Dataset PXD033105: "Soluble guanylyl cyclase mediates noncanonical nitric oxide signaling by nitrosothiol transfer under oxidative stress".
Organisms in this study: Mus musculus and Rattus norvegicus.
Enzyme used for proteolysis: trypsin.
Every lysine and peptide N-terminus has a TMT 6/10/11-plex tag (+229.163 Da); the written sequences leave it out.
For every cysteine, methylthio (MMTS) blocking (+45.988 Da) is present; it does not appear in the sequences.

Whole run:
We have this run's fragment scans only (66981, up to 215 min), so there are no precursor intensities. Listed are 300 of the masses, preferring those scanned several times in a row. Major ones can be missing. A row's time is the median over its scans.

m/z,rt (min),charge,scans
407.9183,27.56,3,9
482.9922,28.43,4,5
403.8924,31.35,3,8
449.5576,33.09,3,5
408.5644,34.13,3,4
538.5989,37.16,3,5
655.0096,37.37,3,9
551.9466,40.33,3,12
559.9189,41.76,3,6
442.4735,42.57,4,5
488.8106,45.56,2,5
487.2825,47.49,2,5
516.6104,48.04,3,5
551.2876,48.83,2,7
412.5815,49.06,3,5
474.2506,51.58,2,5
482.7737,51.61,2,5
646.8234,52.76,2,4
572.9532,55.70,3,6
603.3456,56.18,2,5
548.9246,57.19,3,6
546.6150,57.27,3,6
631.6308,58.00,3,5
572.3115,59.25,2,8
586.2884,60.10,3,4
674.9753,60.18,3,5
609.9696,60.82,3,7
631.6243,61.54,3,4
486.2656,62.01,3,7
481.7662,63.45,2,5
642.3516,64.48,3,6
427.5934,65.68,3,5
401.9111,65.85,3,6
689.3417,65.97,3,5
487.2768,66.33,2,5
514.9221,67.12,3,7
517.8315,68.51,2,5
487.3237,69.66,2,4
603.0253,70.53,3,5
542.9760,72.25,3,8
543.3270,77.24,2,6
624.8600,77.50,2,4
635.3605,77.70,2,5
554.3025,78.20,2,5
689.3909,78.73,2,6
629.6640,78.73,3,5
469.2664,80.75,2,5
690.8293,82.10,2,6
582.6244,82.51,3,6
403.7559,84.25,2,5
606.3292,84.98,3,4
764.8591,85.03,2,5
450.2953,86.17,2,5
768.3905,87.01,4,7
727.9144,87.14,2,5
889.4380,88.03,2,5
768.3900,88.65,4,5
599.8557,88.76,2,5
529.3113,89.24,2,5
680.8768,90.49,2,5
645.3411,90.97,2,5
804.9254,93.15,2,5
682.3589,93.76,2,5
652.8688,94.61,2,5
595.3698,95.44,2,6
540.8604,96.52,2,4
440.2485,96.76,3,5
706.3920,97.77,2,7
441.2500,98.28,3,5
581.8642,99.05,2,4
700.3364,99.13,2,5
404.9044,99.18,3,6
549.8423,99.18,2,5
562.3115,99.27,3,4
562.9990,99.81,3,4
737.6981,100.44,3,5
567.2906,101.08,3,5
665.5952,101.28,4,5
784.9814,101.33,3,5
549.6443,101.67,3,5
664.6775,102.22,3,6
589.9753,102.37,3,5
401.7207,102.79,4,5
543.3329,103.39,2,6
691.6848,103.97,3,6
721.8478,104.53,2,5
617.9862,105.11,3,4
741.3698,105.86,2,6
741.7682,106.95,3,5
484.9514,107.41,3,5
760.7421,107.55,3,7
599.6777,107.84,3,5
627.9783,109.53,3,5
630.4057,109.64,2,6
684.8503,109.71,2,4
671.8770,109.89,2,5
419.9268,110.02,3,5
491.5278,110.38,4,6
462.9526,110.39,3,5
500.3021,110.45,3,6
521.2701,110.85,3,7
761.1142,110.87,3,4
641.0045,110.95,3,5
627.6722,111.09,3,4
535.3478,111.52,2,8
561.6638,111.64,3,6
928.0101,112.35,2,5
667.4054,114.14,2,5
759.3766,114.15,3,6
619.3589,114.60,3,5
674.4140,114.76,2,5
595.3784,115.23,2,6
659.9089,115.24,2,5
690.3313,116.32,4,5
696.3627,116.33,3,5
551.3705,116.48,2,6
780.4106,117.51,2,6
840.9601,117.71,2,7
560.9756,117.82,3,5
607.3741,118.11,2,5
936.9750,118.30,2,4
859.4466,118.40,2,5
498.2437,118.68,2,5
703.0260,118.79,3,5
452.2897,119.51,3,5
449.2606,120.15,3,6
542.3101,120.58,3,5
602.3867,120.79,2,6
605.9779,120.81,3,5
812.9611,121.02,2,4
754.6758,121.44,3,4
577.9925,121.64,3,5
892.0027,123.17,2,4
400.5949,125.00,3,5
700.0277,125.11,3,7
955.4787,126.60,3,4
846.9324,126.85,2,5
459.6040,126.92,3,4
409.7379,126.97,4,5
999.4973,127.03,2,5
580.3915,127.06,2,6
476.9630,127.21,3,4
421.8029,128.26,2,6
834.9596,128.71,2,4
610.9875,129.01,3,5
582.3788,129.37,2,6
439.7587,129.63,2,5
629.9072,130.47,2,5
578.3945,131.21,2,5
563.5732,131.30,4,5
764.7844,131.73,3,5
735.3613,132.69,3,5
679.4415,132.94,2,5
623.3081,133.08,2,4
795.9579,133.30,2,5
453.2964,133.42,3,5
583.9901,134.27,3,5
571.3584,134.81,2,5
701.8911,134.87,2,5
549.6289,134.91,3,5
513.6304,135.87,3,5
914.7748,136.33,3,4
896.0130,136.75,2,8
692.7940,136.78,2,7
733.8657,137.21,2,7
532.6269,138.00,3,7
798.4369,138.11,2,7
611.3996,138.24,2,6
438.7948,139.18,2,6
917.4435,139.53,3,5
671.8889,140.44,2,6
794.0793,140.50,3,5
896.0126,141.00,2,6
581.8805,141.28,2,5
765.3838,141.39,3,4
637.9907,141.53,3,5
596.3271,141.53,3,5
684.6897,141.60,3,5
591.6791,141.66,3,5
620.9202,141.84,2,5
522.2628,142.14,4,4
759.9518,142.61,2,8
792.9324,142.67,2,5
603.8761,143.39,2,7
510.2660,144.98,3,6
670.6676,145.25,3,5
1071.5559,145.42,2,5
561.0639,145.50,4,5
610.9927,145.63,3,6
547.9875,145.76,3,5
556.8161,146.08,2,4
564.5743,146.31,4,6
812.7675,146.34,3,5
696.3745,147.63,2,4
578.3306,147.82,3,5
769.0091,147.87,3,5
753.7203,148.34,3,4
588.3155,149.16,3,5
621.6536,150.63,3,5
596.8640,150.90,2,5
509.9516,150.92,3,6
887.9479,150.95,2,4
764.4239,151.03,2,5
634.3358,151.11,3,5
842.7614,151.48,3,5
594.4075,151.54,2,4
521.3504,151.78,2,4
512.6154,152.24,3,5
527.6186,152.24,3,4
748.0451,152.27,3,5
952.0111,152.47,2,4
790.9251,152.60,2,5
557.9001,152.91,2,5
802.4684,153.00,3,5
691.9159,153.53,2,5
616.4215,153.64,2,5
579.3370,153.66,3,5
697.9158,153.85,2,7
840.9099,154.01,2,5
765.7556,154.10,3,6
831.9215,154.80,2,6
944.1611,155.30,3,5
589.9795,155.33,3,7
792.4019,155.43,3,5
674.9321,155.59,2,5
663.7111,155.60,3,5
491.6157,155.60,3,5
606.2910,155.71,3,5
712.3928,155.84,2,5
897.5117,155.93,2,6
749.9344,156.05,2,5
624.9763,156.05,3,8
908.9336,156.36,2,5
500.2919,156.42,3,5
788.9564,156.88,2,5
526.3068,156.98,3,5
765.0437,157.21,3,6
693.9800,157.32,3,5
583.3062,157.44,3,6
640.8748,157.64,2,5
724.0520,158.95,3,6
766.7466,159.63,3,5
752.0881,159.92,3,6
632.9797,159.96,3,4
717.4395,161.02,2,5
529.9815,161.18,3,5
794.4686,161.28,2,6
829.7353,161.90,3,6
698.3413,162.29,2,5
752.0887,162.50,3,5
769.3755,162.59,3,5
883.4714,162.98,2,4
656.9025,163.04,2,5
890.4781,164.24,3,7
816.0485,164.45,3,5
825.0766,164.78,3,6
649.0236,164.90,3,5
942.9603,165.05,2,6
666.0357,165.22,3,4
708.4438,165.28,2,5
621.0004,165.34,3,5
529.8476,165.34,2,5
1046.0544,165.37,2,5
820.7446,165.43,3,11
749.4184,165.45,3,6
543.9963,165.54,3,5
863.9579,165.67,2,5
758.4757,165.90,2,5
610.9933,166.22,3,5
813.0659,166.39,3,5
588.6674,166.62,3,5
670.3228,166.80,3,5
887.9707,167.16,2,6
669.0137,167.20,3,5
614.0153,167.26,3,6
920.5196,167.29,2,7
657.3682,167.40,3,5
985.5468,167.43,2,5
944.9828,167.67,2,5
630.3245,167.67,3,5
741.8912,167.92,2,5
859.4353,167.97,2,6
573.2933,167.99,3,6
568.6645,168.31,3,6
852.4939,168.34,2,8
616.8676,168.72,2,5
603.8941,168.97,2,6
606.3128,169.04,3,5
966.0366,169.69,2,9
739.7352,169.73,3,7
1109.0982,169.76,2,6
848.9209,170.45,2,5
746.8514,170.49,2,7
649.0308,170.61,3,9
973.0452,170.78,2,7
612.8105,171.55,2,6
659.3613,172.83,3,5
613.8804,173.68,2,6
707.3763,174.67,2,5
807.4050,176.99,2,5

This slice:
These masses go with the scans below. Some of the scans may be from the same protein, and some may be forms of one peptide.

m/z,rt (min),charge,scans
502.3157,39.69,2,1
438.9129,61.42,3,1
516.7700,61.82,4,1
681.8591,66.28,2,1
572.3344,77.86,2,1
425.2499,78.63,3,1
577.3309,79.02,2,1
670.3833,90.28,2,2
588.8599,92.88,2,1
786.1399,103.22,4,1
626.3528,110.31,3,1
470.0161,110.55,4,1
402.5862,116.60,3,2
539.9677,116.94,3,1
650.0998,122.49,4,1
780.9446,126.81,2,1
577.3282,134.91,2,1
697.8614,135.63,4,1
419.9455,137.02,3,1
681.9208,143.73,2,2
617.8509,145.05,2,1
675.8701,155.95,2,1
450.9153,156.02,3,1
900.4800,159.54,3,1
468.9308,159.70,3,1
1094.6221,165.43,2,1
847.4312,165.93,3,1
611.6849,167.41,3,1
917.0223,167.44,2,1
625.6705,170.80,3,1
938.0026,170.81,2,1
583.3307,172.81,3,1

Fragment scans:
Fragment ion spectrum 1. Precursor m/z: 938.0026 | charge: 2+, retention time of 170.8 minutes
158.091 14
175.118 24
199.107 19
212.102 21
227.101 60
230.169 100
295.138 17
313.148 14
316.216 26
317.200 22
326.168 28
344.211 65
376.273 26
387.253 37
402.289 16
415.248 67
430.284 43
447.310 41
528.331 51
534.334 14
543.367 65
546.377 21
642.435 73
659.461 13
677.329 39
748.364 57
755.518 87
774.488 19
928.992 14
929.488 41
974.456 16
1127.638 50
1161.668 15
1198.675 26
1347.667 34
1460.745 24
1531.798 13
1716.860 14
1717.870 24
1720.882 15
Peak assignments: 175.118 is y1, 1127.638 is y10, 1198.675 is y11, 1347.667 is y12, 1460.745 is y13, 1531.798 is y14, 344.211 is b1, 415.248 is b2, 528.331 is b3, 677.329 is b4, 748.364 is b5, 974.456 is b7, 158.091 is y1-NH3, 316.216 is a1, 387.253 is a2, 928.992 is p-H2O(2+), 929.488 is p-NH3(2+), 199.107 is internal PE-CO, 227.101 is internal PE, 326.168 is internal PEV, 230.169 is whole tag
What it could be:
* NALCAPEVISLINSR - confident, 99%
Looks chimeric with: SLLVIPNTLAVNAAQDSTDLVAK (3+), giving 376.273 is y1, 430.284 is b2, 447.310 is y2, 543.367 is b3, 546.377 is y3, 642.435 is b4, 659.461 is y4, 755.518 is b5, 774.488 is y5

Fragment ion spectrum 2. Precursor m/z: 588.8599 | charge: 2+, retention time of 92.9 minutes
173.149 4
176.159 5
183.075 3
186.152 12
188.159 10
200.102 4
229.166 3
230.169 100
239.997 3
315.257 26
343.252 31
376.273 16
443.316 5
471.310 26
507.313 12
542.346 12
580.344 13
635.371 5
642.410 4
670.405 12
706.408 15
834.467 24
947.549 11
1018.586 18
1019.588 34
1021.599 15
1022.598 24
Peak assignments: 376.273 is y1, 635.371 is y4, 706.408 is y5, 471.310 is b3, 542.346 is b4, 443.316 is a3, 580.344 is p-NH3(2+), 230.169 is whole tag
What it could be:
* GALAGMAK - possible, 55%
* other - possible, 45%

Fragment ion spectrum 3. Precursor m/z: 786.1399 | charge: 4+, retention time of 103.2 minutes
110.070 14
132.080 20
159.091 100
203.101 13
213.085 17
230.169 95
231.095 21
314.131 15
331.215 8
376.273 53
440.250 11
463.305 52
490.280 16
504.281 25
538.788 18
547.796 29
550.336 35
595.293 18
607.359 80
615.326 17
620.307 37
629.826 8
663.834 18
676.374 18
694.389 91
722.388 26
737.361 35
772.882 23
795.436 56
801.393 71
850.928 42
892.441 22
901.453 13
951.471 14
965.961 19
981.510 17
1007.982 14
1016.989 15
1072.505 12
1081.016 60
Peak assignments: 376.273 is y1, 463.305 is y2, 550.336 is y3, 607.359 is y4, 694.389 is y5, 795.436 is y6, 981.510 is y7, 440.250 is b5(2+), 504.281 is b6(2+), 547.796 is b7(2+), 737.361 is b10(2+), 772.882 is b11(2+), 801.393 is b12(2+), 850.928 is b13(2+), 901.453 is b14(2+), 1081.016 is b17(2+), 676.374 is y5-H2O, 538.788 is b7-H2O(2+), 663.834 is b9-H2O(2+), 892.441 is b14-H2O(2+), 1007.982 is b16-NH3(2+), 1072.505 is b17-NH3(2+), 203.101 is internal TE-CO, 213.085 is internal TE-H2O, 231.095 is internal TE, 110.070 is Imm-H, 159.091 is Imm-W, 230.169 is whole tag
What it could be:
* RIEHNQSYSEAGVTETEWTSGSSK - confident, 99%

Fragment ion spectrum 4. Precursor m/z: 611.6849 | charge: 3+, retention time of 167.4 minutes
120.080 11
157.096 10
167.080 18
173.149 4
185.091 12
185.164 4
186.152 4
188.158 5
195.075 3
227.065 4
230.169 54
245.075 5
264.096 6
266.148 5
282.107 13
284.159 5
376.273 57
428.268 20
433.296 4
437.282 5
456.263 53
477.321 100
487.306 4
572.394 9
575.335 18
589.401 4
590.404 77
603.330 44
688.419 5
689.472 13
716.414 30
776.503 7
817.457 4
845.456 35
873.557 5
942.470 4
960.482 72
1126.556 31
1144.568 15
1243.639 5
Peak assignments: 376.273 is y1, 477.321 is y2, 590.404 is y3, 689.472 is y4, 776.503 is y5, 873.557 is y6, 437.282 is y6(2+), 456.263 is b2, 603.330 is b3, 716.414 is b4, 845.456 is b5, 960.482 is b6, 1144.568 is b8, 1243.639 is b9, 572.394 is y3-H2O, 942.470 is b6-H2O, 1126.556 is b8-H2O, 428.268 is a2, 575.335 is a3, 688.419 is a4, 817.457 is a5, 157.096 is internal PS-CO, 167.080 is internal PS-H2O, 185.091 is internal PS, 227.065 is internal ED-H2O, 245.075 is internal ED, 266.148 is internal PSV-H2O, 284.159 is internal PSV, 120.080 is Imm-F, 230.169 is whole tag
What it could be:
* PEFLEDPSVLTK - confident, 99%

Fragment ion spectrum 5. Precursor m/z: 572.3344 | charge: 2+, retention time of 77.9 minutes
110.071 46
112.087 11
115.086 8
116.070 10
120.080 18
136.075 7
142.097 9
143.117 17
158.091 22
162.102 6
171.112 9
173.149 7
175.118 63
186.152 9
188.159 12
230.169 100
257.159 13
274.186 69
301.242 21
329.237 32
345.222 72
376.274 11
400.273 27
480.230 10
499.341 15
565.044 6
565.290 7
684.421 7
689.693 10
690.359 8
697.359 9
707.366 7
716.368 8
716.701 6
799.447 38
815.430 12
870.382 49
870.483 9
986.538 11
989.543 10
Peak assignments: 175.118 is y1, 274.186 is y2, 345.222 is y3, 815.430 is y8, 329.237 is b1, 400.273 is b2, 499.341 is b3, 684.421 is b5, 799.447 is b6, 870.483 is b7, 158.091 is y1-NH3, 257.159 is y2-NH3, 301.242 is a1, 143.117 is internal AV-CO, 171.112 is internal AV, 112.087 is Imm-R-NH3, 230.169 is whole tag
What it could be:
* VAVQGDAVR - confident, 99%

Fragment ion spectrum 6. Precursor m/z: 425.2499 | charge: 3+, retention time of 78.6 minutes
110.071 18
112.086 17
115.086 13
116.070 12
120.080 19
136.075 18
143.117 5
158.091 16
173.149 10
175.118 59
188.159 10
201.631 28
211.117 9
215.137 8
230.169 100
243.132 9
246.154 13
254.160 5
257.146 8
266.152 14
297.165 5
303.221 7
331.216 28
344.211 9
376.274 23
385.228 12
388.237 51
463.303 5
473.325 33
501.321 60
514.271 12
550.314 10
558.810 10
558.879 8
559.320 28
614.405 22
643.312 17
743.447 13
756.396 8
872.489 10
Peak assignments: 175.118 is y1, 201.631 is y3(2+), 266.152 is y4(2+), 331.216 is b1, 388.237 is b2, 501.321 is b3, 614.405 is b4, 743.447 is b5, 872.489 is b6, 550.314 is b8(2+), 158.091 is y1-NH3, 385.228 is y3-NH3, 514.271 is y4-NH3, 257.146 is y4-H2O(2+), 643.312 is y5-NH3, 756.396 is y6-NH3, 303.221 is a1, 473.325 is a3, 215.137 is internal LQ(deam)-CO, 243.132 is internal LQ(deam), 112.086 is Imm-R-NH3, 230.169 is whole tag
What it could be:
* TGILQ(deam)EARR - confident, 99%

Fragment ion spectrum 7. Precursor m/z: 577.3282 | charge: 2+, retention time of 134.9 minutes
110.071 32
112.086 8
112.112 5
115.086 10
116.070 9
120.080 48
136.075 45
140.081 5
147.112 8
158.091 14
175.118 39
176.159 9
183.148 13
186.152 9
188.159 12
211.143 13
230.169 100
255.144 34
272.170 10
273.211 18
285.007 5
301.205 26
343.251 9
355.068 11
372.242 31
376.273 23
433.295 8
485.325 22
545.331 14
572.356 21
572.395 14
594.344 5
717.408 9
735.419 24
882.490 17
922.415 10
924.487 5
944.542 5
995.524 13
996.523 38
Peak assignments: 175.118 is y1, 272.170 is y2, 301.205 is b1, 372.242 is b2, 485.325 is b3, 572.356 is b4, 735.419 is b5, 882.490 is b6, 158.091 is y1-NH3, 255.144 is y2-NH3, 717.408 is b5-H2O, 273.211 is a1, 112.086 is Imm-R-NH3, 120.080 is Imm-F, 136.075 is Imm-Y, 230.169 is whole tag
What it could be:
* AALSYFPR - confident, 99%

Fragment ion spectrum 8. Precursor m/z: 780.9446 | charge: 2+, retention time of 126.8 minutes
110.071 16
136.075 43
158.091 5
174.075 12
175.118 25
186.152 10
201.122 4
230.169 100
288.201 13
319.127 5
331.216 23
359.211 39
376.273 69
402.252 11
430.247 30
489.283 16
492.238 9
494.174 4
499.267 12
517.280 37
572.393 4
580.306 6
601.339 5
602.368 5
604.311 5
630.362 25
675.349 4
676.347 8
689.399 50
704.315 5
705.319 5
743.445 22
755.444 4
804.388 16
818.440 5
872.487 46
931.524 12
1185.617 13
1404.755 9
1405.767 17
Peak assignments: 376.273 is y1, 689.399 is y4, 818.440 is y5, 931.524 is y6, 359.211 is b1, 430.247 is b2, 517.280 is b3, 630.362 is b4, 743.445 is b5, 872.487 is b6, 1185.617 is b9, 499.267 is b3-H2O, 331.216 is a1, 402.252 is a2, 489.283 is a3, 602.368 is a4, 201.122 is internal SL, 230.169 is whole tag
What it could be:
* EASLLEPTDK - confident, 99%

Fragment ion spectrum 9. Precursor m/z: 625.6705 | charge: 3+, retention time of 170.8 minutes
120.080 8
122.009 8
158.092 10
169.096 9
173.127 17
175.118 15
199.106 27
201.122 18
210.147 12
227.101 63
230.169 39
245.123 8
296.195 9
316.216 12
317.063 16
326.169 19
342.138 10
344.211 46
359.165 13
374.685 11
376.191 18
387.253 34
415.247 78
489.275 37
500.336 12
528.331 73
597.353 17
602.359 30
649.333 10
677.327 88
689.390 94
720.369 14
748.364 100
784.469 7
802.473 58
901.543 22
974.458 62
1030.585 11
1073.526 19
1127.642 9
Same neutral mass as scan 1, at another charge and at about the same time. The peaks in common include scan 1's b1, b2, b3, b4, b5, b7, y1 and y10.
Peak assignments: 175.118 is y1, 376.191 is y3, 489.275 is y4, 602.359 is y5, 689.390 is y6, 802.473 is y7, 901.543 is y8, 1030.585 is y9, 1127.642 is y10, 344.211 is b1, 415.247 is b2, 528.331 is b3, 677.327 is b4, 748.364 is b5, 974.458 is b7, 1073.526 is b8, 158.092 is y1-NH3, 245.123 is y2-NH3, 359.165 is y3-NH3, 784.469 is y7-H2O, 316.216 is a1, 387.253 is a2, 500.336 is a3, 649.333 is a4, 720.369 is a5, 169.096 is internal AP, 173.127 is internal IS-CO, 199.106 is internal PE-CO, 201.122 is internal IS, 227.101 is internal PE, 326.169 is internal PEV, 230.169 is whole tag
What it could be:
* NALCAPEVISLINSR - confident, 99%

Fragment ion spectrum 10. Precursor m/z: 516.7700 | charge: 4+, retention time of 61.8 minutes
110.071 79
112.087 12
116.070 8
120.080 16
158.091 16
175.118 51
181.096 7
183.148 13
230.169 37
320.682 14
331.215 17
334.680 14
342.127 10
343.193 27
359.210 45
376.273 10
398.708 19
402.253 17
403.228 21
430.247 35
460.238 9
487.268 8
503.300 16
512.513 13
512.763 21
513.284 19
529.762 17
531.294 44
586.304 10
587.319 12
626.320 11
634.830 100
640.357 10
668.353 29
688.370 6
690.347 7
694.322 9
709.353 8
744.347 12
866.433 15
Peak assignments: 175.118 is y1, 403.228 is y3, 744.347 is y6, 529.762 is y9(2+), 586.304 is y10(2+), 634.830 is y11(2+), 359.210 is b1, 430.247 is b2, 531.294 is b3, 668.353 is b4, 334.680 is b4(2+), 398.708 is b5(2+), 158.091 is y1-NH3, 626.320 is y11-NH3(2+), 690.347 is y12-NH3(2+), 513.284 is b3-H2O, 331.215 is a1, 402.253 is a2, 503.300 is a3, 640.357 is a4, 512.513 is p-NH3(4+), 342.127 is internal PED, 110.071 is Imm-H, 112.087 is Imm-R-NH3, 230.169 is whole tag, 512.763 is p-NH3(4+) 13C
What it could be:
* EATHQPLGTRPEDVER - confident, 99%

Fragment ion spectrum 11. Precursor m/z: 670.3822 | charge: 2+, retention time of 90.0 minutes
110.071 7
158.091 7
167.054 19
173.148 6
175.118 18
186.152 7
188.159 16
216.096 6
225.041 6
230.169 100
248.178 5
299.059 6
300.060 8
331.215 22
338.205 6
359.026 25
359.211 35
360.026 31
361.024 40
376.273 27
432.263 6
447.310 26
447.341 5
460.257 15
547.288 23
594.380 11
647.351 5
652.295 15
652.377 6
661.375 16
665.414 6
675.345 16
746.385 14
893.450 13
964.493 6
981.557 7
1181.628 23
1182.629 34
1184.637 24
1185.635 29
Peak assignments: 376.273 is y1, 447.310 is y2, 594.380 is y3, 665.414 is y4, 981.557 is y7, 359.211 is b1, 460.257 is b2, 547.288 is b3, 675.345 is b4, 746.385 is b5, 893.450 is b6, 964.493 is b7, 331.215 is a1, 432.263 is a2, 647.351 is a4, 661.375 is p-H2O(2+), 230.169 is whole tag
What it could be:
* ETSQAFAK - confident, 99%

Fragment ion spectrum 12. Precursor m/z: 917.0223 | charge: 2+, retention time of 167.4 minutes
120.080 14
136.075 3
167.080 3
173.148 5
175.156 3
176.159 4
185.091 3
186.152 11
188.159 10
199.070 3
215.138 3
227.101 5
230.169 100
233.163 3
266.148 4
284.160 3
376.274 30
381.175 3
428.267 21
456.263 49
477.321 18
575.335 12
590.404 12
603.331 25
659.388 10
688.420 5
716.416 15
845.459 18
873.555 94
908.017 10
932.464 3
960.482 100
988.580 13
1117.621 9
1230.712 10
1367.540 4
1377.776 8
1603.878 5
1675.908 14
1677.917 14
The same neutral mass as scan 4, at another charge and at about the same time. Recurring here: that scan's b3, b4, b5, b6, y1, y2, y3 and y6.
Peak assignments: 376.274 is y1, 477.321 is y2, 590.404 is y3, 873.555 is y6, 988.580 is y7, 1117.621 is y8, 1230.712 is y9, 1377.776 is y10, 456.263 is b2, 603.331 is b3, 716.416 is b4, 845.459 is b5, 960.482 is b6, 428.267 is a2, 575.335 is a3, 688.420 is a4, 908.017 is p-H2O(2+), 167.080 is internal PS-H2O, 185.091 is internal PS, 215.138 is internal LT, 266.148 is internal PSV-H2O, 284.160 is internal PSV, 120.080 is Imm-F, 230.169 is whole tag
What it could be:
* PEFLEDPSVLTK - confident, 99%

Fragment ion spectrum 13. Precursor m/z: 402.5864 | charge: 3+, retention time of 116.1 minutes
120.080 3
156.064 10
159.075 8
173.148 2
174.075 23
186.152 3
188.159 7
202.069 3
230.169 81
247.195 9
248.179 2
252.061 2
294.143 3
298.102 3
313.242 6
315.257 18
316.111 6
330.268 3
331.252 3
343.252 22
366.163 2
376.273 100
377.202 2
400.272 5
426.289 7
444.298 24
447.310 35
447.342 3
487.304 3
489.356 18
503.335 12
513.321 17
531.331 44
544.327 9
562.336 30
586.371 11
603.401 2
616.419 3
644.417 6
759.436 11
Peak assignments: 376.273 is y1, 447.310 is y2, 562.336 is y3, 343.252 is b1, 444.298 is b2, 531.331 is b3, 644.417 is b4, 759.436 is b5, 544.327 is y3-H2O, 426.289 is b2-H2O, 513.321 is b3-H2O, 315.257 is a1, 503.335 is a3, 616.419 is a4, 230.169 is whole tag
What it could be:
* ITSLDAK - confident, 99%

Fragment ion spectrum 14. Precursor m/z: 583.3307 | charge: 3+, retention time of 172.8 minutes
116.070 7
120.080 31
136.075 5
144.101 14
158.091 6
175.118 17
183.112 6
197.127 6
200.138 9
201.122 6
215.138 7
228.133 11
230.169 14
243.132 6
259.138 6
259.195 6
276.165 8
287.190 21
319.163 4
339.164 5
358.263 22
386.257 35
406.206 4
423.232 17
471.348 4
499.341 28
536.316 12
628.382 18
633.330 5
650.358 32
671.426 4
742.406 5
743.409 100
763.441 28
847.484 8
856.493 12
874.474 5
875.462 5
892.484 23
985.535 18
Peak assignments: 175.118 is y1, 276.165 is y2, 423.232 is y3, 536.316 is y4, 650.358 is y5, 763.441 is y6, 892.484 is y7, 287.190 is b1, 386.257 is b2, 499.341 is b3, 628.382 is b4, 743.409 is b5, 856.493 is b6, 985.535 is b7, 158.091 is y1-NH3, 259.138 is y2-NH3, 406.206 is y3-NH3, 633.330 is y5-NH3, 874.474 is y7-H2O, 875.462 is y7-NH3, 259.195 is a1, 358.263 is a2, 471.348 is a3, 200.138 is internal LN-CO, 215.138 is internal LE-CO, 228.133 is internal LN, 243.132 is internal LE, 120.080 is Imm-F, 230.169 is whole tag
What it could be:
* GVLEDIQ(deam)LNLFTR - confident, 99%

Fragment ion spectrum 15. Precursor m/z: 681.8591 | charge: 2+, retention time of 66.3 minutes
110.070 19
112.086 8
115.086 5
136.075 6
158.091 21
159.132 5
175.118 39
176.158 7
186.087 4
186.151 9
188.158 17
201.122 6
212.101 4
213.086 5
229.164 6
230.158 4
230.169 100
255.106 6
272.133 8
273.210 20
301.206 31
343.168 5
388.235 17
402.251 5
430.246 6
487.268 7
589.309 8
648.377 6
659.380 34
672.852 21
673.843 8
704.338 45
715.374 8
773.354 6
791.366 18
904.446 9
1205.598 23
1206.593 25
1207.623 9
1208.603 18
Peak assignments: 175.118 is y1, 659.380 is y6, 301.206 is b1, 388.235 is b2, 589.309 is b4, 704.338 is b5, 791.366 is b6, 904.446 is b7, 158.091 is y1-NH3, 272.133 is y2-NH3, 343.168 is y3-NH3, 773.354 is b6-H2O, 273.210 is a1, 672.852 is p-H2O(2+), 186.087 is internal AN, 201.122 is internal SL, 112.086 is Imm-R-NH3, 230.169 is whole tag
What it could be:
* ASSNDSLVANR - confident, 99%

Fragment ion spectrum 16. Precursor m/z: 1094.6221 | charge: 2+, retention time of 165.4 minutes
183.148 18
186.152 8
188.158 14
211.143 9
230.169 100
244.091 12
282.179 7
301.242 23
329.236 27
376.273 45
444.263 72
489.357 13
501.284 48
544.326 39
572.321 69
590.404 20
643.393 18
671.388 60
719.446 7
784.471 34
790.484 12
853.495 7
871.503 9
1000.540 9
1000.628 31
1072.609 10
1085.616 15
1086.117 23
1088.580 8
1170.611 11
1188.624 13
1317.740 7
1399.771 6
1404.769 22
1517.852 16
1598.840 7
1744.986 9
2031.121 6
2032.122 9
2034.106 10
Peak assignments: 376.273 is y1, 489.357 is y2, 590.404 is y3, 719.446 is y4, 790.484 is y5, 1317.740 is y10, 1404.769 is y11, 1517.852 is y12, 1744.986 is y15, 329.236 is b1, 444.263 is b2, 501.284 is b3, 572.321 is b4, 671.388 is b5, 784.471 is b6, 871.503 is b7, 1000.540 is b8, 1188.624 is b10, 1598.840 is b14, 853.495 is b7-H2O, 1170.611 is b10-H2O, 301.242 is a1, 544.326 is a4, 643.393 is a5, 1085.616 is p-H2O(2+), 1086.117 is p-NH3(2+), 183.148 is internal PI-CO, 211.143 is internal PI, 244.091 is internal DGA, 282.179 is internal PIA, 230.169 is whole tag
What it could be:
* VDGAVISESTPIAETIK - confident, 99%

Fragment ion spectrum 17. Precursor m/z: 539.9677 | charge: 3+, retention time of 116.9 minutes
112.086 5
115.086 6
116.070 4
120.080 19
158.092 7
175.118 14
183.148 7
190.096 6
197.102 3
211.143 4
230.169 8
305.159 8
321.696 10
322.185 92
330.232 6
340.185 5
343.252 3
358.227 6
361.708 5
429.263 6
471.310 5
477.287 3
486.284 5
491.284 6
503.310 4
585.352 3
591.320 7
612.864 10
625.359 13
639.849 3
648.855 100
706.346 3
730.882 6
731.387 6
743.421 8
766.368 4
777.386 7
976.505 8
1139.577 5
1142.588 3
Peak assignments: 175.118 is y1, 322.185 is y2, 766.368 is y6, 976.505 is y8, 358.227 is b2, 429.263 is b3, 486.284 is b4, 321.696 is b5(2+), 491.284 is b8(2+), 648.855 is b11(2+), 158.092 is y1-NH3, 305.159 is y2-NH3, 625.359 is b5-NH3, 361.708 is b6-NH3(2+), 639.849 is b11-H2O(2+), 330.232 is a2, 183.148 is internal PL-CO, 211.143 is internal PL, 340.185 is internal PLE, 112.086 is Imm-R-NH3, 120.080 is Imm-F, 230.169 is whole tag
What it could be:
* GAAGRPLELSDFR - confident, 99%

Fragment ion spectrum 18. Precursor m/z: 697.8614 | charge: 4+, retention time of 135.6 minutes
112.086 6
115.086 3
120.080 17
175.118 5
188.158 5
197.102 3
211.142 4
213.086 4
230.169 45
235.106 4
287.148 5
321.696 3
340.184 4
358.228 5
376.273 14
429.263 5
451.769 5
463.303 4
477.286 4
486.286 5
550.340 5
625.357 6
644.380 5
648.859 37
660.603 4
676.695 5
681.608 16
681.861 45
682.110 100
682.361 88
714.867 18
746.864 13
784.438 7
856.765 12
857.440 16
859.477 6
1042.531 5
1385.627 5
Against scan 17, the neutral mass is about 1170.54 Da heavier. Shared peaks include that scan's b2, b3, b4, b5(2+) and b11(2+).
Peak assignments: 376.273 is y1, 463.303 is y2, 550.340 is y3, 784.438 is y5, 1042.531 is y7, 746.864 is y10(2+), 358.228 is b2, 429.263 is b3, 486.286 is b4, 321.696 is b5(2+), 648.859 is b11(2+), 714.867 is y10-CH4SO(2+), 625.357 is b5-NH3, 681.861 is p-CH4SO(4+), 340.184 is internal PLE, 112.086 is Imm-R-NH3, 120.080 is Imm-F, 230.169 is whole tag, 682.110 is p-CH4SO(4+) 13C, 682.361 is p-CH4SO(4+) 13C2
What it could be:
* GAAGRPLELSDFRM(ox)EESFSSK - confident, 99%

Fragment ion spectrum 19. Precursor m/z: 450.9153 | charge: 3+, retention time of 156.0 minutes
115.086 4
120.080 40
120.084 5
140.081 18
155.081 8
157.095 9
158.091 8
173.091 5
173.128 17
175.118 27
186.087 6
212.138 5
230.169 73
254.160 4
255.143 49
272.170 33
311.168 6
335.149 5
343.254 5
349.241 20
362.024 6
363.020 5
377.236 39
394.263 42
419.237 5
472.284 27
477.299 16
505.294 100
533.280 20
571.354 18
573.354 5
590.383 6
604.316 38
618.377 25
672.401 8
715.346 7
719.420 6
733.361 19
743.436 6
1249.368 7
Peak assignments: 175.118 is y1, 272.170 is y2, 419.237 is y3, 533.280 is y4, 604.316 is y5, 733.361 is y6, 377.236 is b1, 505.294 is b2, 618.377 is b3, 158.091 is y1-NH3, 254.160 is y2-H2O, 255.143 is y2-NH3, 715.346 is y6-H2O, 349.241 is a1, 477.299 is a2, 590.383 is a3, 186.087 is internal AN, 120.080 is Imm-F, 230.169 is whole tag
What it could be:
* FQIEANFPR - confident, 99%

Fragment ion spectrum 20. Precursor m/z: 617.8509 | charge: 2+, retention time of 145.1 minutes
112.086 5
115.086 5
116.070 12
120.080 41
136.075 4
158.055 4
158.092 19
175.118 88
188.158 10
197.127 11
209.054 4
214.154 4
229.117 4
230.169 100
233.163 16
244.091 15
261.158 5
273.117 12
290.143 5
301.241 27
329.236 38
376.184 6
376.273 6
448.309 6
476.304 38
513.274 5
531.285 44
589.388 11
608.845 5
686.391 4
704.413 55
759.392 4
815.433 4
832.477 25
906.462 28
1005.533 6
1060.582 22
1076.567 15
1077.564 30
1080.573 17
Peak assignments: 175.118 is y1, 531.285 is y4, 759.392 is y6, 906.462 is y7, 329.236 is b1, 476.304 is b2, 589.388 is b3, 704.413 is b4, 1060.582 is b7, 158.092 is y1-NH3, 513.274 is y4-H2O, 301.241 is a1, 448.309 is a2, 608.845 is p-H2O(2+), 229.117 is internal LD, 233.163 is internal FL-CO, 244.091 is internal EN, 261.158 is internal FL, 376.184 is internal FLD, 112.086 is Imm-R-NH3, 120.080 is Imm-F, 230.169 is whole tag
What it could be:
* VFLDENLR - possible, 60%
* VFDLENLR - unlikely, 15%
* other - unlikely, 25%
Two adjacent residues could be the other way round.

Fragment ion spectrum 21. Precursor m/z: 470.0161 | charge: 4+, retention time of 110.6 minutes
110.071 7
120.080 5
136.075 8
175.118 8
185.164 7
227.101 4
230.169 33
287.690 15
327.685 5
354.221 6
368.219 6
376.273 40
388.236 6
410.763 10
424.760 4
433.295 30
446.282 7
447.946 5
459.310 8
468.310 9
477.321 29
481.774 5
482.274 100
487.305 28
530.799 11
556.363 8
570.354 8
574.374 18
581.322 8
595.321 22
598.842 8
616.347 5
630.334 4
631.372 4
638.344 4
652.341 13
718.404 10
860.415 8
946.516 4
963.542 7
Peak assignments: 376.273 is y1, 477.321 is y2, 574.374 is y3, 287.690 is y3(2+), 368.219 is b4(2+), 424.760 is b5(2+), 963.542 is b6, 482.274 is b6(2+), 530.799 is b7(2+), 595.321 is b8(2+), 652.341 is b9(2+), 459.310 is y2-H2O, 556.363 is y3-H2O, 468.310 is b2-NH3, 631.372 is b3-NH3, 718.404 is b4-NH3, 946.516 is b6-NH3, 227.101 is internal PE, 136.075 is Imm-Y, 230.169 is whole tag
What it could be:
* VRYSLDPENPTK - confident, 99%

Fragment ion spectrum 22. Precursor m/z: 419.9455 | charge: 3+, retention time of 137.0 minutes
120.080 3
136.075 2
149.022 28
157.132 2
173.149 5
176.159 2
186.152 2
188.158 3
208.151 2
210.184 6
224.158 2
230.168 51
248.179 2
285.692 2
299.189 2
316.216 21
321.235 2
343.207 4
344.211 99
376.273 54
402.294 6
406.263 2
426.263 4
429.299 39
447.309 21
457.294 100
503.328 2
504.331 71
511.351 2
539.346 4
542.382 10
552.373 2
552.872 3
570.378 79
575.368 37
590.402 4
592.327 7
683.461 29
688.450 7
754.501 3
Peak assignments: 376.273 is y1, 447.309 is y2, 224.158 is y2(2+), 504.331 is y3, 575.368 is y4, 688.450 is y5, 344.211 is b1, 457.294 is b2, 570.378 is b3, 683.461 is b4, 754.501 is b5, 552.373 is b3-H2O, 316.216 is a1, 429.299 is a2, 542.382 is a3, 230.168 is whole tag
What it could be:
* NLLLAGAK - confident, 99%

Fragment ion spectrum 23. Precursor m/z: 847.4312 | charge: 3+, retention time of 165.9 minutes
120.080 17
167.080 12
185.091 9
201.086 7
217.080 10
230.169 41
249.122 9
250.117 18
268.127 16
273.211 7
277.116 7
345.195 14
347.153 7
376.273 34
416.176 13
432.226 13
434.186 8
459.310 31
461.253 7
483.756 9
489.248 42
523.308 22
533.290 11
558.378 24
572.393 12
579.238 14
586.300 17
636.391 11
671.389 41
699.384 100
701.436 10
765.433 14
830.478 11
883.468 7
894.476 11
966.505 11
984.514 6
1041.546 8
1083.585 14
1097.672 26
Peak assignments: 376.273 is y1, 523.308 is y2, 636.391 is y3, 765.433 is y4, 894.476 is y5, 1041.546 is y6, 345.195 is b1, 432.226 is b2, 489.248 is b3, 586.300 is b4, 699.384 is b5, 883.468 is b7, 984.514 is b8, 1083.585 is b9, 459.310 is y2-CH4SO, 572.393 is y3-CH4SO, 701.436 is y4-CH4SO, 830.478 is y5-CH4SO, 966.505 is b8-H2O, 461.253 is a3, 671.389 is a5, 167.080 is internal PS-H2O, 185.091 is internal PS, 201.086 is internal EA, 217.080 is internal SE, 249.122 is internal EF-CO, 277.116 is internal EF, 120.080 is Imm-F, 230.169 is whole tag
What it could be:
* DSGPLPSTVSEAEFEEIM(ox)K - confident, 99%

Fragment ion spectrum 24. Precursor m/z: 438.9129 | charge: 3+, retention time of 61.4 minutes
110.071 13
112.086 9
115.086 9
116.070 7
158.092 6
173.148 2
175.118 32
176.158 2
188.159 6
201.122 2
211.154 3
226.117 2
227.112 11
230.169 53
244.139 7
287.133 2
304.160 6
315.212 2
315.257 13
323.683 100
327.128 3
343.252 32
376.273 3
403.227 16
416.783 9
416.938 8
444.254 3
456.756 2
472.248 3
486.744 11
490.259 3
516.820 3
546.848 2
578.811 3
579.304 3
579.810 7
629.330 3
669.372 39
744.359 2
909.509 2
Peak assignments: 175.118 is y1, 304.160 is y2, 403.227 is y3, 323.683 is y5(2+), 486.744 is y8(2+), 343.252 is b1, 669.372 is b4, 456.756 is b6(2+), 158.092 is y1-NH3, 287.133 is y2-NH3, 629.330 is y5-NH3, 744.359 is y6-NH3, 315.257 is a1, 244.139 is internal SR, 327.128 is internal PND, 472.248 is internal SRVE, 112.086 is Imm-R-NH3, 230.169 is whole tag
What it could be:
* LPNDSRVER - confident, 99%

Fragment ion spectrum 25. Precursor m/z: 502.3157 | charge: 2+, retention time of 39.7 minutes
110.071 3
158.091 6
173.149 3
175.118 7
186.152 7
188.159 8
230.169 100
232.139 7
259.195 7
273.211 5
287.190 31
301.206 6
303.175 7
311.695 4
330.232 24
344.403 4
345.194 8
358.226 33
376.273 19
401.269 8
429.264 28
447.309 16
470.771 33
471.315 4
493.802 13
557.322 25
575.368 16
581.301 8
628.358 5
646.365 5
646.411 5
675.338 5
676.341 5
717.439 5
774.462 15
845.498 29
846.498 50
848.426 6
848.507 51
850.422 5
Peak assignments: 376.273 is y1, 447.309 is y2, 717.439 is y6, 287.190 is b1, 557.322 is b5, 628.358 is b6, 259.195 is a1, 493.802 is p-NH3(2+), 230.169 is whole tag
What it could be:
* GGGGVAK - probable, 85%
* other - unlikely, 15%

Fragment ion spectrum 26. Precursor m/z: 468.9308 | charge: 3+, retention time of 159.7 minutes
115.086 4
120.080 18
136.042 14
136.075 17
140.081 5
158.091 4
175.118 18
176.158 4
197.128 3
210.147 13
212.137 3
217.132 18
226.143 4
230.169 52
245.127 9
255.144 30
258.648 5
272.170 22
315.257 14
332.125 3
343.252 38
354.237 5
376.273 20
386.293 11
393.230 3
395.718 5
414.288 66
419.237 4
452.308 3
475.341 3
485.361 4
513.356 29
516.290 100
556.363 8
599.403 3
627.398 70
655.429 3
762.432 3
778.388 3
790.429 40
Peak assignments: none
What it could be: unidentified

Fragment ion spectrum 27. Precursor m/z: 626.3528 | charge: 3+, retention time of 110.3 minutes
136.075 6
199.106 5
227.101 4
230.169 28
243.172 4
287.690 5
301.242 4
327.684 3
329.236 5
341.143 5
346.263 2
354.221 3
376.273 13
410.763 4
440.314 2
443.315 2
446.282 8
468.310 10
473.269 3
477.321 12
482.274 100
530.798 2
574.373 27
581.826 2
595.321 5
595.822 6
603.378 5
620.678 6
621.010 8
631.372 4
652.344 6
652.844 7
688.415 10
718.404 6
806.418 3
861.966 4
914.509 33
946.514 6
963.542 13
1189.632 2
The same neutral mass as scan 21, in a different charge state and at about the same time. The peaks in common include that scan's b6(2+), b7(2+), b8(2+), b9(2+), y1, y2, y3 and y3(2+).
Peak assignments: 376.273 is y1, 477.321 is y2, 574.373 is y3, 287.690 is y3(2+), 688.415 is y4, 914.509 is y6, 329.236 is b1, 243.172 is b2(2+), 963.542 is b6, 482.274 is b6(2+), 530.798 is b7(2+), 1189.632 is b8, 595.321 is b8(2+), 652.344 is b9(2+), 468.310 is b2-NH3, 631.372 is b3-NH3, 718.404 is b4-NH3, 946.514 is b6-NH3, 473.269 is b6-H2O(2+), 301.242 is a1, 620.678 is p-NH3(3+), 199.106 is internal PT, 227.101 is internal PE, 341.143 is internal PEN, 136.075 is Imm-Y, 230.169 is whole tag, 595.822 is b8(2+) 13C, 621.010 is p-NH3(3+) 13C, 652.844 is b9(2+) 13C
What it could be:
* VRYSLDPENPTK - confident, 99%

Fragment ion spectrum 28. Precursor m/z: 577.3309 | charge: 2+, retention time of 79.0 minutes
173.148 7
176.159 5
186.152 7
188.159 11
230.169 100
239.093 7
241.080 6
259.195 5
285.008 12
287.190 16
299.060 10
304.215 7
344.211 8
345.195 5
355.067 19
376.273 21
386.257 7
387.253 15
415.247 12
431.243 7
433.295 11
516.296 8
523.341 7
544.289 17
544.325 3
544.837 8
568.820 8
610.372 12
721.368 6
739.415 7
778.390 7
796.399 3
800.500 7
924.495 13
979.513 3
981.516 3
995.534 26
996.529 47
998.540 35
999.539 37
Peak assignments: none
What it could be: no confident match

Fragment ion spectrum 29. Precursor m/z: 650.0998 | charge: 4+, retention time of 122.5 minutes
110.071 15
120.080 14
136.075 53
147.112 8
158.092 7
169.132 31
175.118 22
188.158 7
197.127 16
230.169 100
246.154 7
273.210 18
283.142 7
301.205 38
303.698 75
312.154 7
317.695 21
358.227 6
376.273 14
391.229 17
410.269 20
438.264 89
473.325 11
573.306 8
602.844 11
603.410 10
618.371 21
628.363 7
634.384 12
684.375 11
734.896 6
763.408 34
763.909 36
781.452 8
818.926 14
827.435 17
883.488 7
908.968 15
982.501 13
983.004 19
Peak assignments: 175.118 is y1, 603.410 is y3, 602.844 is y9(2+), 684.375 is y10(2+), 734.896 is y11(2+), 763.408 is y12(2+), 827.435 is y13(2+), 908.968 is y14(2+), 982.501 is y15(2+), 301.205 is b1, 438.264 is b2, 634.384 is b4, 317.695 is b4(2+), 781.452 is b5, 391.229 is b5(2+), 158.092 is y1-NH3, 818.926 is y13-NH3(2+), 273.210 is a1, 410.269 is a2, 169.132 is internal PV-CO, 197.127 is internal PV, 110.071 is Imm-H, 120.080 is Imm-F, 136.075 is Imm-Y, 230.169 is whole tag, 763.909 is y12(2+) 13C, 983.004 is y15(2+) 13C
What it could be:
* AHPVFYQGTYSQALSDAKR - confident, 99%

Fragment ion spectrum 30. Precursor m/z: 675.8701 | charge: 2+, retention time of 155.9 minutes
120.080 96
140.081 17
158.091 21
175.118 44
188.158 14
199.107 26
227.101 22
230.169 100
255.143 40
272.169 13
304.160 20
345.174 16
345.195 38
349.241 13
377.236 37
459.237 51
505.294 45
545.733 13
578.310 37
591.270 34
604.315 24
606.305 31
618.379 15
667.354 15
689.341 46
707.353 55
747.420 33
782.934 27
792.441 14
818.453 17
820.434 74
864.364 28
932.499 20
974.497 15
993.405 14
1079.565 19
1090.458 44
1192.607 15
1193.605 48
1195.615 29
Same neutral mass as scan 19, at another charge and at about the same time. Recurring here: scan 19's b1, b2, b3, y1, y2 and y5.
Peak assignments: 175.118 is y1, 272.169 is y2, 604.315 is y5, 974.497 is y8, 377.236 is b1, 505.294 is b2, 618.379 is b3, 747.420 is b4, 818.453 is b5, 932.499 is b6, 1079.565 is b7, 158.091 is y1-NH3, 255.143 is y2-NH3, 349.241 is a1, 667.354 is p-NH3(2+), 120.080 is Imm-F, 230.169 is whole tag
What it could be:
* FQIEANFPR - confident, 99%

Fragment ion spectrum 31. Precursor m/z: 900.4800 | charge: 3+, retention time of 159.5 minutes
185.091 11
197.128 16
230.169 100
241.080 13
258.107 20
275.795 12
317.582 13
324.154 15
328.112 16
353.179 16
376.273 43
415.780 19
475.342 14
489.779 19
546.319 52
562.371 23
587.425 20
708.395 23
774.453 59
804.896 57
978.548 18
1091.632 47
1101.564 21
Peak assignments: 376.273 is y1, 475.342 is y2, 562.371 is y3, 774.453 is y5, 1101.564 is y8, 804.896 is y13(2+), 587.425 is b1, 978.548 is b4, 489.779 is b4(2+), 1091.632 is b5, 546.319 is b5(2+), 185.091 is internal PS, 324.154 is internal PPE, 328.112 is internal PDD, 230.169 is whole tag
What it could be:
* KLECLPPEPSPDDPDSVK - probable, 90%

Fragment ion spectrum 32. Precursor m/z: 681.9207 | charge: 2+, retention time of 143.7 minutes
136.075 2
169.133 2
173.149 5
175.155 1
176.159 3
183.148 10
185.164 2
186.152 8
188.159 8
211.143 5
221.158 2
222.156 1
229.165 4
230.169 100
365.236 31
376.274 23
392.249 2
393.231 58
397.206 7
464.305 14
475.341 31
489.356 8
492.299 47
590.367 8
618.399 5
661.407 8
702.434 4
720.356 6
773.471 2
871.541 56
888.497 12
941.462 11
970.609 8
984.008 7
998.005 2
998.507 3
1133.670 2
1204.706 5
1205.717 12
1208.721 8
Peak assignments: 376.274 is y1, 475.341 is y2, 590.367 is y3, 661.407 is y4, 871.541 is y6, 970.609 is y7, 393.231 is b1, 492.299 is b2, 702.434 is b4, 773.471 is b5, 888.497 is b6, 365.236 is a1, 464.305 is a2, 183.148 is internal PL-CO, 211.143 is internal PL, 397.206 is internal PLAD, 136.075 is Imm-Y, 230.169 is whole tag
What it could be:
* YVPLADVK - confident, 99%

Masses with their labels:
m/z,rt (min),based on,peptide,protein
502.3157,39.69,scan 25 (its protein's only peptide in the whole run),GGGGVAK,Ermard (rests on one peptide)
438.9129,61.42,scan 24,LPNDSRVER,Faf2
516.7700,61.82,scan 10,EATHQPLGTRPEDVER,Mapt
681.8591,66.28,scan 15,ASSNDSLVANR,Tmpo
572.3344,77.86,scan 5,VAVQGDAVR,Eprs1
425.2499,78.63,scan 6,TGILQ(deam)EARR,Synpo2l
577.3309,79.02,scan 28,not assigned,-
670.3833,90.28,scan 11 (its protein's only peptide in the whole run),ETSQAFAK,Lpgat1 (rests on one peptide)
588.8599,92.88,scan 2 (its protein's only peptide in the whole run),GALAGMAK (uncertain),"Scp2, if the peptide is right (rests on one peptide)"
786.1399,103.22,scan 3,RIEHNQSYSEAGVTETEWTSGSSK,Tmpo
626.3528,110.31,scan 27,VRYSLDPENPTK,Rpl17
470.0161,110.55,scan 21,VRYSLDPENPTK,Rpl17
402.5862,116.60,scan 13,ITSLDAK,Eprs1
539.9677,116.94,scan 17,GAAGRPLELSDFR,Tmpo
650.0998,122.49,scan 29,AHPVFYQGTYSQALSDAKR,Faf2
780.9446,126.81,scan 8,EASLLEPTDK,Mapt
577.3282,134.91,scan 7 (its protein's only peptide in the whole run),AALSYFPR,Olfml3 (rests on one peptide)
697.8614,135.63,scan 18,GAAGRPLELSDFRM(ox)EESFSSK,Tmpo
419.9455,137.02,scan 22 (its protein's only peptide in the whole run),NLLLAGAK,Ankfy1 (rests on one peptide)
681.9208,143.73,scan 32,YVPLADVK,Tmpo
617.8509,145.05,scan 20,VFLDENLR (uncertain),-
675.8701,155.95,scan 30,FQIEANFPR,Faf2
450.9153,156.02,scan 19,FQIEANFPR,Faf2
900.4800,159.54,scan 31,KLECLPPEPSPDDPDSVK,Faf2
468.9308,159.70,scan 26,not assigned,-
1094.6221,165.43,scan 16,VDGAVISESTPIAETIK,Tmpo
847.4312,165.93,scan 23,DSGPLPSTVSEAEFEEIM(ox)K,Cpsf7
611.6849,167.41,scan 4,PEFLEDPSVLTK,Tmpo
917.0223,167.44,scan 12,PEFLEDPSVLTK,Tmpo
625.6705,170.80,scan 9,NALCAPEVISLINSR,Faf2
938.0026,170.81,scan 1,NALCAPEVISLINSR,Faf2
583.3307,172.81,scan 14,GVLEDIQ(deam)LNLFTR,Eprs1

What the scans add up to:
- Scans 1, 9, 19, 24, 29, 30 and 31: 5 peptides of FAS-associated factor 2 (Faf2, Q5BK32, Rattus norvegicus). These scans cover residues 51-69, 92-106, 247-264, 269-277 and 302-310 of its 346 residues.
- Scans 3, 4, 12, 15, 16, 17, 18 and 32: 7 peptides of Lamina-associated polypeptide 2, isoform beta (Tmpo, Q62733, Rattus norvegicus). These scans cover residues 2-13, 215-238, 269-296, 368-388 and 393-400 of its 452 residues.
- Scans 5, 13 and 14: 3 peptides of Bifunctional glutamate/proline--tRNA ligase (Eprs1, A0A8I6GJ92, Rattus norvegicus). These scans cover residues 594-600, 764-772 and 1410-1422 of its 1519 residues.
- Scans 8 and 10: 2 peptides of Microtubule-associated protein tau (Mapt, P19332, Rattus norvegicus). These scans cover residues 164-179 and 340-349 of its 752 residues.